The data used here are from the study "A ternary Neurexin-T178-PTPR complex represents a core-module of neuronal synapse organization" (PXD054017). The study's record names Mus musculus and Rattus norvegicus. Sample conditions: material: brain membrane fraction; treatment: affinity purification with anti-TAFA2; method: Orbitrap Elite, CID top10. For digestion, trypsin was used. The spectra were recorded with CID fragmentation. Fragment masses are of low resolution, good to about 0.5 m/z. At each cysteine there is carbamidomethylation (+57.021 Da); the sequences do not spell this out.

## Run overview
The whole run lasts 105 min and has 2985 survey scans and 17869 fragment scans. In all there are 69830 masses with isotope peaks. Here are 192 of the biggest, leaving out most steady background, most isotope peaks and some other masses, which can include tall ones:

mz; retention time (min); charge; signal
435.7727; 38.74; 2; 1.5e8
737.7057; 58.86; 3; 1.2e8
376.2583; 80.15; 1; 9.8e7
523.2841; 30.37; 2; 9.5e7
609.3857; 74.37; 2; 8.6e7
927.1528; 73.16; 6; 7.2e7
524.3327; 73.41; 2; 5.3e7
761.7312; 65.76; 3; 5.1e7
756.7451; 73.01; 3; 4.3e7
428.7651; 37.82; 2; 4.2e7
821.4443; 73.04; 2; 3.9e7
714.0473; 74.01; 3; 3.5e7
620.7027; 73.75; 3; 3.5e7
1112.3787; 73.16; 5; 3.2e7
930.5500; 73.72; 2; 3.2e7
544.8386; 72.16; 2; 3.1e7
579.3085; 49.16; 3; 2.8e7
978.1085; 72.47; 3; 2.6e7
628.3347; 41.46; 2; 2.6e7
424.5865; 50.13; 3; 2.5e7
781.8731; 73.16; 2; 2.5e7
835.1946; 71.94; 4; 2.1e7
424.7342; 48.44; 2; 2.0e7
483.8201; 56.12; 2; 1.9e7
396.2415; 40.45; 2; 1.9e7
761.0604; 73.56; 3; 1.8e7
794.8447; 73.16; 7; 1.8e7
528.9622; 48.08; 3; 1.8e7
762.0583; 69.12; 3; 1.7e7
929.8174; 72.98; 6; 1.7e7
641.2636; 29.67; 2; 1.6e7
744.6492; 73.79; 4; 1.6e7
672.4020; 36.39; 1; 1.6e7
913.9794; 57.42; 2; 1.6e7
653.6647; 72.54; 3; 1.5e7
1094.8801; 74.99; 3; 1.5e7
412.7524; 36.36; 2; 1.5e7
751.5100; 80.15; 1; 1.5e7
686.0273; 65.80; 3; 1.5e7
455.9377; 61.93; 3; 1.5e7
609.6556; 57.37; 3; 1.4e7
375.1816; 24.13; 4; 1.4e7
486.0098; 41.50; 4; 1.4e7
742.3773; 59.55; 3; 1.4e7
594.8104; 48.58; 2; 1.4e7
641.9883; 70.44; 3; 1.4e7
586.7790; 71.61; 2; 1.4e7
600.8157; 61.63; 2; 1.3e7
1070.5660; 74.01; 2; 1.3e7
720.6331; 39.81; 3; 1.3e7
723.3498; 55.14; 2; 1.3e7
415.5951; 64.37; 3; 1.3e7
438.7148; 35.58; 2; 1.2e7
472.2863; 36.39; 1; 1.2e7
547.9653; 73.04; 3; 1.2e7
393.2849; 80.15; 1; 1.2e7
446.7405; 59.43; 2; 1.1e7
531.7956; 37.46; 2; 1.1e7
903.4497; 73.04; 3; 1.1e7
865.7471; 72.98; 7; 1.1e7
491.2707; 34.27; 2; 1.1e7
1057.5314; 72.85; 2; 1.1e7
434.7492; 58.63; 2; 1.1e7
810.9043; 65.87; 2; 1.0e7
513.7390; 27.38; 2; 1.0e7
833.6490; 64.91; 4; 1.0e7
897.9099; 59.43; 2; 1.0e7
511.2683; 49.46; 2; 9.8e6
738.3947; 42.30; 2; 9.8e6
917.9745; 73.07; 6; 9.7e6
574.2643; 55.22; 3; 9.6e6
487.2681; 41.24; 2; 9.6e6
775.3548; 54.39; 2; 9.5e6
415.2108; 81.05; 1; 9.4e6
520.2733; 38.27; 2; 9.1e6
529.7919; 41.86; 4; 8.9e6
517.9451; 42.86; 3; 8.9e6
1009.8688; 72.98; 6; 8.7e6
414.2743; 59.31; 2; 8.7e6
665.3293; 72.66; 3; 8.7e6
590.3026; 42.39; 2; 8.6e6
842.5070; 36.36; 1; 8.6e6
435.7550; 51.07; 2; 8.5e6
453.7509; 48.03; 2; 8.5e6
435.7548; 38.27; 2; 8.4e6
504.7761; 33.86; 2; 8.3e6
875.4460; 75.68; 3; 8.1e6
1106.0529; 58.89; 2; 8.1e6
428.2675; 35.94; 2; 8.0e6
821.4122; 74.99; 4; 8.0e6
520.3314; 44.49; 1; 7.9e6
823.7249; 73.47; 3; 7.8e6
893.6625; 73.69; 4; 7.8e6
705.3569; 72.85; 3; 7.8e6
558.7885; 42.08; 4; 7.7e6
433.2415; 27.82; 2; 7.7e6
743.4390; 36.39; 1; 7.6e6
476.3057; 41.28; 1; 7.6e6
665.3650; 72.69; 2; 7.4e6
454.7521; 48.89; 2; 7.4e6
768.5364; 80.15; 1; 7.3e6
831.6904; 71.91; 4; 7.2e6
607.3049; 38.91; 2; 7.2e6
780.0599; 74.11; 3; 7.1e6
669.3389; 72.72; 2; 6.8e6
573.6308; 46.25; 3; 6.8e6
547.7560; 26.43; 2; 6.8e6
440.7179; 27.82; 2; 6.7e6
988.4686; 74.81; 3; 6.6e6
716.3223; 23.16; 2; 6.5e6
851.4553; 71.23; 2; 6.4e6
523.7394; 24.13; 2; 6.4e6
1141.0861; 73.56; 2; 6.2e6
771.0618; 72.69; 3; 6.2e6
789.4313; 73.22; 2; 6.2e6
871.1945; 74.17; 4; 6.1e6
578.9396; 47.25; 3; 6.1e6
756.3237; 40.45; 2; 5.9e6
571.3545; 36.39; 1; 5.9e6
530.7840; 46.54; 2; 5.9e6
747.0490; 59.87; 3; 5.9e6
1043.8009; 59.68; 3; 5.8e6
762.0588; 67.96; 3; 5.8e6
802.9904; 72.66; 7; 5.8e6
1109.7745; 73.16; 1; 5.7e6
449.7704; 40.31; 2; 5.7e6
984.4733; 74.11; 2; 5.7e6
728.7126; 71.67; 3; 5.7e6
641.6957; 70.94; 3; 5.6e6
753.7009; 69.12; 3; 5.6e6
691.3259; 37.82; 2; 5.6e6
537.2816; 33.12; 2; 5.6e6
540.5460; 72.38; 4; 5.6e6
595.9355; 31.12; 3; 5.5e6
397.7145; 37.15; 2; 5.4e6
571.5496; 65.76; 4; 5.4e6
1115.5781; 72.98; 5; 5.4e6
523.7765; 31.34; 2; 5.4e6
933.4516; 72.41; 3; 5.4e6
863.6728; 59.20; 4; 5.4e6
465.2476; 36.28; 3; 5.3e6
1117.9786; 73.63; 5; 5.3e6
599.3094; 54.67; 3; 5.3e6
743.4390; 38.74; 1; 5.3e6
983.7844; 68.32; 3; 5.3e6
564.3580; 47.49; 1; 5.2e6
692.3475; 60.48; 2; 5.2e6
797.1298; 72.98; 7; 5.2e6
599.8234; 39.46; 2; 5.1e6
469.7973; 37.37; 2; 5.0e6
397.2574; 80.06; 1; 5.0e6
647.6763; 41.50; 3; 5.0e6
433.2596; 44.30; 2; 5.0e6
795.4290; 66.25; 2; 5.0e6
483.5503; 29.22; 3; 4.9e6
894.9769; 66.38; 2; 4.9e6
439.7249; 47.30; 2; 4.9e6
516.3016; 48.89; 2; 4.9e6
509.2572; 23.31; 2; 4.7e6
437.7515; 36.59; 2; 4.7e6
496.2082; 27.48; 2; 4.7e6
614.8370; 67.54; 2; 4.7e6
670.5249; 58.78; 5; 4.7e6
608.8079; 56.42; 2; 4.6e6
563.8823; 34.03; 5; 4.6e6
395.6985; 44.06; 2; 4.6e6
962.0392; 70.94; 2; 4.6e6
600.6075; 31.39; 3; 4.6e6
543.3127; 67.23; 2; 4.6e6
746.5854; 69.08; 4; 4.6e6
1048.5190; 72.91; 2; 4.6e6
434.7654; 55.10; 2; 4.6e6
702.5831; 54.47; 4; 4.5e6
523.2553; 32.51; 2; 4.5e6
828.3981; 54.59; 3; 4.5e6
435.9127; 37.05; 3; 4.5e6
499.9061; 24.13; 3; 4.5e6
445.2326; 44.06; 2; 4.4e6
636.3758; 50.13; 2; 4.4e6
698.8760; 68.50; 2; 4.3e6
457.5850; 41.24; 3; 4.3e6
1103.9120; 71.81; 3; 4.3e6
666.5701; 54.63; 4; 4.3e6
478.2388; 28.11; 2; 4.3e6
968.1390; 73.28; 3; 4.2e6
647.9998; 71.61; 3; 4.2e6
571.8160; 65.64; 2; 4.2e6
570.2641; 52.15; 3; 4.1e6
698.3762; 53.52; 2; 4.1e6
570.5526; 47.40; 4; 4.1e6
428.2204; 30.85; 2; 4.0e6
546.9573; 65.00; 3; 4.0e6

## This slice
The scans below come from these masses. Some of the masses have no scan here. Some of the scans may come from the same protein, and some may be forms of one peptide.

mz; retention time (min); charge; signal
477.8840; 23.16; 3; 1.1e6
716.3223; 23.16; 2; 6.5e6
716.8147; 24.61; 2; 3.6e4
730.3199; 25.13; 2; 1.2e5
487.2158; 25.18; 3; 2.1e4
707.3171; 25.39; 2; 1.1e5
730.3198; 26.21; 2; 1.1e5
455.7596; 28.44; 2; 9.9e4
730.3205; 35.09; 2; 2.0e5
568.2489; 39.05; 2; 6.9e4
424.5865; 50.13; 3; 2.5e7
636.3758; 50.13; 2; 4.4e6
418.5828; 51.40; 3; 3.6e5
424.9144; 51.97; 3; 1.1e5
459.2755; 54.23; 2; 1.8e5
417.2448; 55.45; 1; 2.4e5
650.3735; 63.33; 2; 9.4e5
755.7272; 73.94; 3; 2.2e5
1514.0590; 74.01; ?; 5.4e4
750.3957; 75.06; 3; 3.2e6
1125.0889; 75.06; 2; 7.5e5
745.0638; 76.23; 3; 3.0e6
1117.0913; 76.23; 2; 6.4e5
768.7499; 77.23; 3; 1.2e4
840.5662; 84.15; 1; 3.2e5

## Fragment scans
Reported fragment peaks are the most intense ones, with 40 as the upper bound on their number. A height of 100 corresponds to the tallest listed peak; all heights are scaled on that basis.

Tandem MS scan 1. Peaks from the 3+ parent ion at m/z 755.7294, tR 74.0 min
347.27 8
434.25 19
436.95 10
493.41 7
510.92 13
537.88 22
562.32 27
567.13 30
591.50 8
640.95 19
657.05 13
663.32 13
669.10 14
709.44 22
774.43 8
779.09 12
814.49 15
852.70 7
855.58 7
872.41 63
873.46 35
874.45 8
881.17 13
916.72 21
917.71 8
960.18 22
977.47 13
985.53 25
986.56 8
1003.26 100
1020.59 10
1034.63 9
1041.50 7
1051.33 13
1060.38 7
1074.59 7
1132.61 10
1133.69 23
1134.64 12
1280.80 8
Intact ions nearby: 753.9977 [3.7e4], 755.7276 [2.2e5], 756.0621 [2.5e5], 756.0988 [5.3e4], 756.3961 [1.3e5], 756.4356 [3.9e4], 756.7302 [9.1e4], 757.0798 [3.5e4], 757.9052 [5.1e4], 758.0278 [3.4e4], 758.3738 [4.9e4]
Peak labels: y3 = 347.27, y4 = 434.25, y6 = 562.32, y7 = 709.44, y8 = 872.41, y8^2+ = 436.95, y9 = 985.53, y9^2+ = 493.41, y10 = 1132.61, y18^2+ = 1003.26, b7 = 814.49, b8 = 977.47, b9 = 1034.63, b10 = 1133.69, b11 = 1280.80, b11^2+ = 640.95, b13^2+ = 779.09, b14^2+ = 852.70, b16^2+ = 916.72, b17^2+ = 960.18, b19^2+ = 1060.38, y10^2+ or b10^2+ = 567.13, y16^2+ or b15^2+ = 881.17, y8 isotope = 873.46, y9 isotope = 986.56, b10 isotope = 1134.64
Top hit: FIPM[Oxidation]PVLYGVFLYM[Oxidation]GASSLK (confident, 99%)

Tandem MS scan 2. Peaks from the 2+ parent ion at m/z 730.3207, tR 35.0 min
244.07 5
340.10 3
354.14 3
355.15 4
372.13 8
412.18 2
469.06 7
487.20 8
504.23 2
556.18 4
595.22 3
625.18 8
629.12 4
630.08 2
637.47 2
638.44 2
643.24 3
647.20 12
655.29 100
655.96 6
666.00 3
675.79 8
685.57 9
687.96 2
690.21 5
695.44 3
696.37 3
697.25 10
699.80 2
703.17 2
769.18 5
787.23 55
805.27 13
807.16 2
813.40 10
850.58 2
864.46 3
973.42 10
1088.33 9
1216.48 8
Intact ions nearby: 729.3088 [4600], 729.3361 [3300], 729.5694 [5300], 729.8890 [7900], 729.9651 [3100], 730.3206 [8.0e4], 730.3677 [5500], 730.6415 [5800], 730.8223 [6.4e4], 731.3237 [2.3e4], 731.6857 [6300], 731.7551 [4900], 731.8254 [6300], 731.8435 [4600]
Peak labels: y2 = 244.07, y3 = 372.13, y6 = 655.29, y8 = 813.40, y9 = 973.42, y11^2+ = 595.22, b4 = 487.20, b5 = 647.20, b7 = 805.27, b10 = 1088.33, b11 = 1216.48, y3-H2O = 354.14, y3-NH3 = 355.15, b3-H2O = 340.10, b4-H2O = 469.06, b5-H2O = 629.12, b7-H2O = 787.23, b5-H2O isotope = 630.08
Top hit: [Formyl]-LESECSAPGEQPK (probable, 90%)

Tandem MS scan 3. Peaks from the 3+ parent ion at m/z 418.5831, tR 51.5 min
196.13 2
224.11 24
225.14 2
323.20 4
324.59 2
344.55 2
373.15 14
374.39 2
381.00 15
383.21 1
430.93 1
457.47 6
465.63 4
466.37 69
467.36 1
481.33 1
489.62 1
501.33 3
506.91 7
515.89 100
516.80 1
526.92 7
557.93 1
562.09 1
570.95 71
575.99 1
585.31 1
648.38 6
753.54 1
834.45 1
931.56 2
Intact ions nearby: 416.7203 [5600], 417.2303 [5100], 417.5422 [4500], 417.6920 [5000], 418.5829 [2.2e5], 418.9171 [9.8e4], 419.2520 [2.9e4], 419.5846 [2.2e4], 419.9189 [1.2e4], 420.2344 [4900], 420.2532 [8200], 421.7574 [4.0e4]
Peak labels: none
Top hit: none found

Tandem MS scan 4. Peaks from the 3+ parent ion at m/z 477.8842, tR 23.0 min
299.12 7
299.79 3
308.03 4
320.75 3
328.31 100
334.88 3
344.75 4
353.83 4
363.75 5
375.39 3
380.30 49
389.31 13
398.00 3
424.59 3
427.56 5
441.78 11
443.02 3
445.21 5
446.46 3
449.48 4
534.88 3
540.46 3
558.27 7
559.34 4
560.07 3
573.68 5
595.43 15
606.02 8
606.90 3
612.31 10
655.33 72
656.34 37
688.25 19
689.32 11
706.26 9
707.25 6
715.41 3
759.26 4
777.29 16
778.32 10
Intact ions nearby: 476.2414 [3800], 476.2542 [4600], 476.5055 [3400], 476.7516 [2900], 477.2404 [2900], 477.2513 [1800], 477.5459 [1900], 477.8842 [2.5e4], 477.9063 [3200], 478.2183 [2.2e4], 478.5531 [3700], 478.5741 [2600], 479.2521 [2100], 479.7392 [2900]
Relative to scan 2, the neutral mass is about 28.00 Da lighter. Recurring here: scan 2's y6 and y11^2+. Moved by the same mass: that scan's b7 to 777.29.
Peak labels: y5 = 558.27, y6 = 655.33, y6^2+ = 328.31, y7^2+ = 363.75, y11^2+ = 595.43, b6 = 706.26, b7 = 777.29, b7^2+ = 389.31, b6-H2O = 688.25, b7-H2O^2+ = 380.30, y6 isotope = 656.34, b6-H2O isotope = 689.32, b7 isotope = 778.32
Top hit: LESECSAPGEQPK (probable, 90%)

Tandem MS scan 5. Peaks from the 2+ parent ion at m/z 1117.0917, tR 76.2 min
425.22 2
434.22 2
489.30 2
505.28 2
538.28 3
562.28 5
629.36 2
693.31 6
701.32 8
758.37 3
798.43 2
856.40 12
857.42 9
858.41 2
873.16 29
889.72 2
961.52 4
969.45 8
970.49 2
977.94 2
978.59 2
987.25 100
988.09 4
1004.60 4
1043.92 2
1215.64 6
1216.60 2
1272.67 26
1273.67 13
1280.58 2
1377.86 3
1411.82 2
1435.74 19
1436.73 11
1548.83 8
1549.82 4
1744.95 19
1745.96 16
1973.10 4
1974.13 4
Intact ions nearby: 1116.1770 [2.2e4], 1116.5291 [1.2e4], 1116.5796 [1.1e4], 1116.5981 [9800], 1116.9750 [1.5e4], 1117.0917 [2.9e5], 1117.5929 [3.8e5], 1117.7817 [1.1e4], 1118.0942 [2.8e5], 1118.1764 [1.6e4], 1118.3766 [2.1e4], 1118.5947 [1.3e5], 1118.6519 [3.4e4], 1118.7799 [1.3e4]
Against scan 1, the neutral mass is about 32.00 Da lighter. The peaks in common include scan 1's y4 and y6. Moved by the same mass, divided by the ion's charge: scan 1's y18^2+ to 987.25.
Peak labels: y4 = 434.22, y5 = 505.28, y6 = 562.28, y7 = 693.31, y8 = 856.40, y9 = 969.45, y11 = 1215.64, y12 = 1272.67, y13 = 1435.74, y14 = 1548.83, y16 = 1744.95, y16^2+ = 873.16, y18 = 1973.10, y18^2+ = 987.25, b4 = 489.30, b7 = 798.43, b8 = 961.52, b12 = 1377.86, y18-H2O^2+ = 977.94, y9 isotope = 970.49, y11 isotope = 1216.60, y12 isotope = 1273.67, y13 isotope = 1436.73, y14 isotope = 1549.82, y16 isotope = 1745.96
Top hit: FIPMPVLYGVFLYMGASSLK (confident, 99%)

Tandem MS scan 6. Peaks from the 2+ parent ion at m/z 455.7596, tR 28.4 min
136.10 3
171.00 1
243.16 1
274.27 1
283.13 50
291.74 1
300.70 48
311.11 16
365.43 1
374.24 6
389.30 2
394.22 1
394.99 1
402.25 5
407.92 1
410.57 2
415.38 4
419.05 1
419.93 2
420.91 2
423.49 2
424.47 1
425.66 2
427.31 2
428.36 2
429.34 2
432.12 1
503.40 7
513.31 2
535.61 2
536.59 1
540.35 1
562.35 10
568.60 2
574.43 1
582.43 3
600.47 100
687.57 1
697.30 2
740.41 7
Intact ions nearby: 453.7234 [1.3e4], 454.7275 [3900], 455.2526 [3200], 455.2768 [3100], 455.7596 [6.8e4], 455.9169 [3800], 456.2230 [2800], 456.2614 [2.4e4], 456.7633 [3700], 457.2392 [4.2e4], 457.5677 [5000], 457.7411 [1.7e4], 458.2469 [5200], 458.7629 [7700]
Peak labels: y3 = 402.25, y4 = 503.40, y5 = 600.47, y5^2+ = 300.70, y6^2+ = 374.24, b2 = 311.11, y5-H2O = 582.43, a2 = 283.13
Top hit: YFPTKVR (probable, 90%)

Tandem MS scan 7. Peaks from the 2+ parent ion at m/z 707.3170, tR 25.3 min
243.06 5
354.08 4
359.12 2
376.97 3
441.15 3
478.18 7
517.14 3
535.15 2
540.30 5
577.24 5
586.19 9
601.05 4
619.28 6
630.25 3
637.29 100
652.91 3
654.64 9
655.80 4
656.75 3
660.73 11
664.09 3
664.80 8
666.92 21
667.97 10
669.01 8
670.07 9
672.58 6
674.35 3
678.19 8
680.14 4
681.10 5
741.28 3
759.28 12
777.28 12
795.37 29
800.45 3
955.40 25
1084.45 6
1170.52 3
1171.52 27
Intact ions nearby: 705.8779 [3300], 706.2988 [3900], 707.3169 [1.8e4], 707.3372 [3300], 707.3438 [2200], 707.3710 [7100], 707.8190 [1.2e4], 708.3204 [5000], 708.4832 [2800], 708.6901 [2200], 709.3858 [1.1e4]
Compared with scan 4, this peptide measures about 18.01 Da lighter. The peaks in common include scan 4's b7. Moved by the same mass, divided by the ion's charge: that scan's y5 to 540.30, y6 to 637.29, y11^2+ to 586.19.
Peak labels: y5 = 540.30, y6 = 637.29, y8 = 795.37, y9 = 955.40, y9^2+ = 478.18, y10 = 1084.45, y11 = 1171.52, y11^2+ = 586.19, b2 = 243.06, b7 = 777.28, b11 = 1170.52, b4-H2O = 441.15, b7-H2O = 759.28, a6 = 678.19
Top hit: LESECSAPGE[Dehydrated]QPK (likely, 70%)

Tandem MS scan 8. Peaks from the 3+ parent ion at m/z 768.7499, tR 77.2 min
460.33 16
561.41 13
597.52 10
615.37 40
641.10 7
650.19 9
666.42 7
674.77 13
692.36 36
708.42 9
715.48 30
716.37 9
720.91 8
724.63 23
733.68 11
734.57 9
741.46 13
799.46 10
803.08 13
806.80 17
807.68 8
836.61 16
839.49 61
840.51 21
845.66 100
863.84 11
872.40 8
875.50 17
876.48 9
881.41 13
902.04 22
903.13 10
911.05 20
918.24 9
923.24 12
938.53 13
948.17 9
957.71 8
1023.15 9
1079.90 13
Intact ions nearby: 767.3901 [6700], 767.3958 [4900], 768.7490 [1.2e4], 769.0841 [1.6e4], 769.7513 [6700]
Peak labels: y4 = 460.33, y5 = 561.41, y6 = 692.36, y7 = 839.49, y8 = 938.53, y13^2+ = 715.48, y15^2+ = 845.66, y16^2+ = 902.04, b6 = 615.37, b8 = 875.50, b14^2+ = 733.68, b16^2+ = 872.40, b17^2+ = 923.24, b19^2+ = 1023.15, b20^2+ = 1079.90, y15-H2O^2+ = 836.61, b14-H2O^2+ = 724.63, b18-H2O^2+ = 957.71, y7 isotope = 840.51, b8 isotope = 876.48
Top hit: VTGLMIFILM[Oxidation]GSSVFMTSILK (probable, 90%)

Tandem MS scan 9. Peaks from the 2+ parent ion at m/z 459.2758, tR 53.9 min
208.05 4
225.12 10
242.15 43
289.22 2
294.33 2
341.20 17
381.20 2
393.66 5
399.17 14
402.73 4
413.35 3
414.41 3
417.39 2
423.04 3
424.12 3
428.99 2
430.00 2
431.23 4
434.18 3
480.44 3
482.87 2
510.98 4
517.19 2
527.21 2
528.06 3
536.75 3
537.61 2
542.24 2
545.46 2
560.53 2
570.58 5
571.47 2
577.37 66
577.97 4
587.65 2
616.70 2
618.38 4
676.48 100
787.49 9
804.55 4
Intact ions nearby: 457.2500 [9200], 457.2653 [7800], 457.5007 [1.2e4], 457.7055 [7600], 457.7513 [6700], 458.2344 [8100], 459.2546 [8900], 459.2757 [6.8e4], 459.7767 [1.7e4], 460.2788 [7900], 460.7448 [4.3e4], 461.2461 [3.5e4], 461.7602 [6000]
Peak labels: y2 = 294.33, y4 = 480.44, y5 = 577.37, y6 = 676.48, y7 = 804.55, b2 = 242.15, b3 = 341.20, y7-NH3 = 787.49, b2-NH3 = 225.12
Top hit: LQVPSVFK (confident, 99%)

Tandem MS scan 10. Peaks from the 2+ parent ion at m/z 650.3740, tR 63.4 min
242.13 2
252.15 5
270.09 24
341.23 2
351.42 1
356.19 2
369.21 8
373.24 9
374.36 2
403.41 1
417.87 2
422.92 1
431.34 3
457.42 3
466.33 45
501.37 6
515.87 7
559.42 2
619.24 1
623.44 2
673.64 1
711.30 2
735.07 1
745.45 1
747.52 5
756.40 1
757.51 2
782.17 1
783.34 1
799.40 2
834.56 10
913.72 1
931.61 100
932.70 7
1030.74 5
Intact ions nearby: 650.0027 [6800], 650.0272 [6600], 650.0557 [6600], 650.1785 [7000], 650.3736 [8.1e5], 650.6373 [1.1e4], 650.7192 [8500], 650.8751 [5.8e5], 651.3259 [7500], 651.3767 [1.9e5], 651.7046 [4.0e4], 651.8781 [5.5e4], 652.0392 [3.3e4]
Peak labels: y3 = 373.24, y4 = 501.37, y6 = 747.52, y7 = 834.56, y8 = 931.61, y9 = 1030.74, y9^2+ = 515.87, b2 = 270.09, b3 = 369.21, b4 = 466.33, y8-H2O^2+ = 457.42, b2-H2O = 252.15, a2 = 242.13, y3 isotope = 374.36, y8 isotope = 932.70
Top hit: [Formyl]-LQVPSVFKPTR (likely, 75%)

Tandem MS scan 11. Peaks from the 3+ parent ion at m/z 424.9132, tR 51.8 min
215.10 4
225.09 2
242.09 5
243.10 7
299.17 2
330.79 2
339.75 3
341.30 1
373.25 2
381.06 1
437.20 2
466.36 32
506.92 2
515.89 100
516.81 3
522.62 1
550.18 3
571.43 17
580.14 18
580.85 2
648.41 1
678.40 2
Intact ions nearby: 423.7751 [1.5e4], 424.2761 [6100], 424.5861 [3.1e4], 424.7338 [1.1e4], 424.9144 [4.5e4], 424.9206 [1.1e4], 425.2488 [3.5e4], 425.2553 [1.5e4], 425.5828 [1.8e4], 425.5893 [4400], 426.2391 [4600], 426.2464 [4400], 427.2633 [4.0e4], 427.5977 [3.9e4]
Peak labels: y5 = 648.41, y8^2+ = 466.36, y9^2+ = 515.89, y10^2+ = 580.14, b2 = 243.10, b10^2+ = 550.18, y10-H2O^2+ = 571.43, a2 = 215.10
Top hit: LQ[Deamidated]VPSVFKPTR (likely, 75%); else LQVPSVFKPTR as its M+1 isotope (unlikely, 10%)
A deamidated peptide is hard to tell from a heavier isotope of the unmodified one.

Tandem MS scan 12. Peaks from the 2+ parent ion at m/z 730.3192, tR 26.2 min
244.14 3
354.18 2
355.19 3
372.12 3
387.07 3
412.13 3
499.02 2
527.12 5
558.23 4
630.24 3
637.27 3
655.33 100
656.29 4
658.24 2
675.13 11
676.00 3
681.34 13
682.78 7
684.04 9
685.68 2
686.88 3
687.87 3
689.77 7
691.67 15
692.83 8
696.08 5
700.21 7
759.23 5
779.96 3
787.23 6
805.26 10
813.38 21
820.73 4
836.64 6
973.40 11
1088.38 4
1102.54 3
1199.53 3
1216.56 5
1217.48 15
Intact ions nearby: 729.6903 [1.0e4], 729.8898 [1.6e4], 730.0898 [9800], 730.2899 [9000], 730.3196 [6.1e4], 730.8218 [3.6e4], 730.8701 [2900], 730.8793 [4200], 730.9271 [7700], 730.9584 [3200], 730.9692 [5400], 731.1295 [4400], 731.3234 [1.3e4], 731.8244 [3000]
Same precursor as scan 2, but 9 min earlier. A modification may sit on another residue here, which would move the fragments between the two sites. Recurring here: that scan's b7, b10, b11, y2, y3, y6, y8 and y9.
Peak labels: y2 = 244.14, y3 = 372.12, y5 = 558.23, y6 = 655.33, y8 = 813.38, y9 = 973.40, y10 = 1102.54, y11 = 1217.48, b7 = 805.26, b10 = 1088.38, b11 = 1216.56, y3-H2O = 354.18, y3-NH3 = 355.19, y6-H2O = 637.27, b7-H2O = 787.23, y6 isotope = 656.29
Top hit: LES[Formyl]ECSAPGEQPK (likely, 75%); else [Formyl]-LESECSAPGEQPK (unlikely, 15%)
Localization is not certain.

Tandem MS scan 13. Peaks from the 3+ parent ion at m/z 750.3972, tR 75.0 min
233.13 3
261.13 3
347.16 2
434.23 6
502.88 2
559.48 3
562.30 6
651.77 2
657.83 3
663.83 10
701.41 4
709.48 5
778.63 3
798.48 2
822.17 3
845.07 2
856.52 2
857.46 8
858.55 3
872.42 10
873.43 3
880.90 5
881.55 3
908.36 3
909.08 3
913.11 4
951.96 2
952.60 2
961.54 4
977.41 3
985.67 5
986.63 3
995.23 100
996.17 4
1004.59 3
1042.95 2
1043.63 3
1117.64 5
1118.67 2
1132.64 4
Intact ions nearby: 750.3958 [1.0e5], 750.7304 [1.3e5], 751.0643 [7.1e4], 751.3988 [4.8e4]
Relative to scan 1, this peptide measures about 16.00 Da lighter. Shared peaks include scan 1's y3, y4, y6, y7, y8 and y10. Moved by the same mass, divided by the ion's charge: that scan's b7 to 798.48, b8 to 961.54, b10 to 1117.64, b17^2+ to 951.96, y18^2+ to 995.23.
Peak labels: y3 = 347.16, y4 = 434.23, y6 = 562.30, y7 = 709.48, y8 = 872.42, y10 = 1132.64, y16^2+ = 880.90, y18^2+ = 995.23, b2 = 261.13, b7 = 798.48, b8 = 961.54, b10 = 1117.64, b10^2+ = 559.48, b17^2+ = 951.96, a2 = 233.13, y8 isotope = 873.43, b10 isotope = 1118.67
Top hit: FIPMPVLYGVFLYM[Oxidation]GASSLK (confident, 99%)

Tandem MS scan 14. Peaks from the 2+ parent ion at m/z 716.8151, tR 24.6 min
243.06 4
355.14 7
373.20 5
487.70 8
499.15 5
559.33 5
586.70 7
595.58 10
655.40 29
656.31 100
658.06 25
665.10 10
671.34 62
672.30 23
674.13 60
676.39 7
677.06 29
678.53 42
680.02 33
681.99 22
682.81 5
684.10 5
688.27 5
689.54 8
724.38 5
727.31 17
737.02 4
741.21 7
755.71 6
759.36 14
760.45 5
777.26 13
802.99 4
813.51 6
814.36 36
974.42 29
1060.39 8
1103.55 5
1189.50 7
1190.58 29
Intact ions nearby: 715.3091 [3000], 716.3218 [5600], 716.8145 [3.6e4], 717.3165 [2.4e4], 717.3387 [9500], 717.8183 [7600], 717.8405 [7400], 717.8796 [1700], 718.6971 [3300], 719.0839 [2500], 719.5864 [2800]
Peak labels: y3 = 373.20, y5 = 559.33, y6 = 656.31, y7 = 727.31, y8 = 814.36, y9 = 974.42, y9^2+ = 487.70, y10 = 1103.55, y11 = 1190.58, y11^2+ = 595.58, b2 = 243.06, b7 = 777.26, b10 = 1060.39, b11 = 1189.50, y11-H2O^2+ = 586.70, b6-H2O = 688.27, b7-H2O = 759.36, b7-H2O isotope = 760.45
Top hit: LESECSAPGEQ[Deamidated]PK (confident, 99%)

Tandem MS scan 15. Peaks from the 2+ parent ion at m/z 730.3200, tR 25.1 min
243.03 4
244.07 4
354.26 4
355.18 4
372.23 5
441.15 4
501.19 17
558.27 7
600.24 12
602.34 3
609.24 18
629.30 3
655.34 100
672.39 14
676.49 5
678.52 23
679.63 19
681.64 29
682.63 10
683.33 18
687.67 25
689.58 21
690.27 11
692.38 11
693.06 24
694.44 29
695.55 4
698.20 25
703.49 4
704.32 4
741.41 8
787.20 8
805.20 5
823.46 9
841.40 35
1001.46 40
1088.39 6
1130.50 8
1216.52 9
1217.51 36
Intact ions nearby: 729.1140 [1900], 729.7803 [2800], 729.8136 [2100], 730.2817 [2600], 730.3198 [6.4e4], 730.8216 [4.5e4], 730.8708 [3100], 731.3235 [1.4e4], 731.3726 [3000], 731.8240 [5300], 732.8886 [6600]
The same precursor as scan 2, but 10 min earlier. A modification may sit on another residue here, which would move the fragments between the two sites. The peaks in common include that scan's b7, b10, b11, y2, y3 and y6.
Peak labels: y2 = 244.07, y3 = 372.23, y5 = 558.27, y6 = 655.34, y8 = 841.40, y9 = 1001.46, y10 = 1130.50, y11 = 1217.51, y11^2+ = 609.24, b2 = 243.03, b7 = 805.20, b10 = 1088.39, b11 = 1216.52, y3-H2O = 354.26, y3-NH3 = 355.18, y8-H2O = 823.46, y11-H2O^2+ = 600.24, b4-H2O = 441.15, b7-H2O = 787.20, y4 or y9^2+ = 501.19
Top hit: LESECS[Formyl]APGEQPK (probable, 85%)

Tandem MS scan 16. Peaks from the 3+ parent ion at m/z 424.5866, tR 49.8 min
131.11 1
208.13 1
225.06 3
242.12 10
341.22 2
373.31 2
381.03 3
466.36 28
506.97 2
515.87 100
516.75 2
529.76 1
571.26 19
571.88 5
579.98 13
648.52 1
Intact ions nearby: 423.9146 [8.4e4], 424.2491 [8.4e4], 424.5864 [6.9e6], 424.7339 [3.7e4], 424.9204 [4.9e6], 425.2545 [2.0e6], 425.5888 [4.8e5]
Peak labels: y8^2+ = 466.36, y9^2+ = 515.87, y10^2+ = 579.98, b2 = 242.12, y10-H2O^3+ = 381.03, b2-NH3 = 225.06, y10-H2O^2+ or y10-NH3^2+ = 571.26
Top hit: LQVPSVFKPTR (confident, 99%)

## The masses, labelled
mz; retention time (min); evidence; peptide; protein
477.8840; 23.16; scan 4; LESECSAPGEQPK; Slc4a10 (or a close relative)
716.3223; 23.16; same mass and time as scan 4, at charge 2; LESECSAPGEQPK; Slc4a10 (or a close relative)
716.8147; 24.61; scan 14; LESECSAPGEQ[Deamidated]PK; Slc4a10 (or a close relative)
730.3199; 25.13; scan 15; LESECS[Formyl]APGEQPK; Slc4a10 (or a close relative)
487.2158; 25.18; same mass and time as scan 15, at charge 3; LESECS[Formyl]APGEQPK; Slc4a10 (or a close relative)
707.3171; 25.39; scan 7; LESECSAPGE[Dehydrated]QPK (uncertain); Slc4a10 (or a close relative), if the peptide is right
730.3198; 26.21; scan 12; LES[Formyl]ECSAPGEQPK (site uncertain); Slc4a10 (or a close relative)
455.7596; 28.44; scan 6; YFPTKVR; Slc4a10 (or a close relative)
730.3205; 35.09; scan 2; [Formyl]-LESECSAPGEQPK; Slc4a10 (or a close relative)
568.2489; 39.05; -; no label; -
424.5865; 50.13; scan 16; LQVPSVFKPTR; Slc4a10 (or a close relative)
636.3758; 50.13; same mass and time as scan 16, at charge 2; LQVPSVFKPTR; Slc4a10 (or a close relative)
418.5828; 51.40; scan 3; no label; -
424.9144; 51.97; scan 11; LQ[Deamidated]VPSVFKPTR (uncertain); Slc4a10 (or a close relative)
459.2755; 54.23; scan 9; LQVPSVFK; Slc4a10 (or a close relative)
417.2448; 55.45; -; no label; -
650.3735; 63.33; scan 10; [Formyl]-LQVPSVFKPTR (uncertain); Slc4a10 (or a close relative), if the peptide is right
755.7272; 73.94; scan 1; FIPM[Oxidation]PVLYGVFLYM[Oxidation]GASSLK; Slc4a10
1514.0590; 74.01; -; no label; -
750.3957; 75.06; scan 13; FIPMPVLYGVFLYM[Oxidation]GASSLK; Slc4a10
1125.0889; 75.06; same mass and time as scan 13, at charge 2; FIPMPVLYGVFLYM[Oxidation]GASSLK; Slc4a10
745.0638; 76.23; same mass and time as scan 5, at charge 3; FIPMPVLYGVFLYMGASSLK; Slc4a10
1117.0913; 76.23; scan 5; FIPMPVLYGVFLYMGASSLK; Slc4a10
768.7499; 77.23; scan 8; VTGLMIFILM[Oxidation]GSSVFMTSILK; Slc4a10
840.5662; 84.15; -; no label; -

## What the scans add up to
- Scans 1, 2, 4, 5, 6, 8, 9, 11, 12, 13, 14, 15 and 16: 6 peptides of Sodium-driven chloride bicarbonate exchanger (Slc4a10, Q5DTL9). These scans cover residues 751-757, 786-796, 890-902 and 911-951 of its 1118 residues. 4 of the peptides could also come from a close relative. Scans 7 and 10 may belong here too.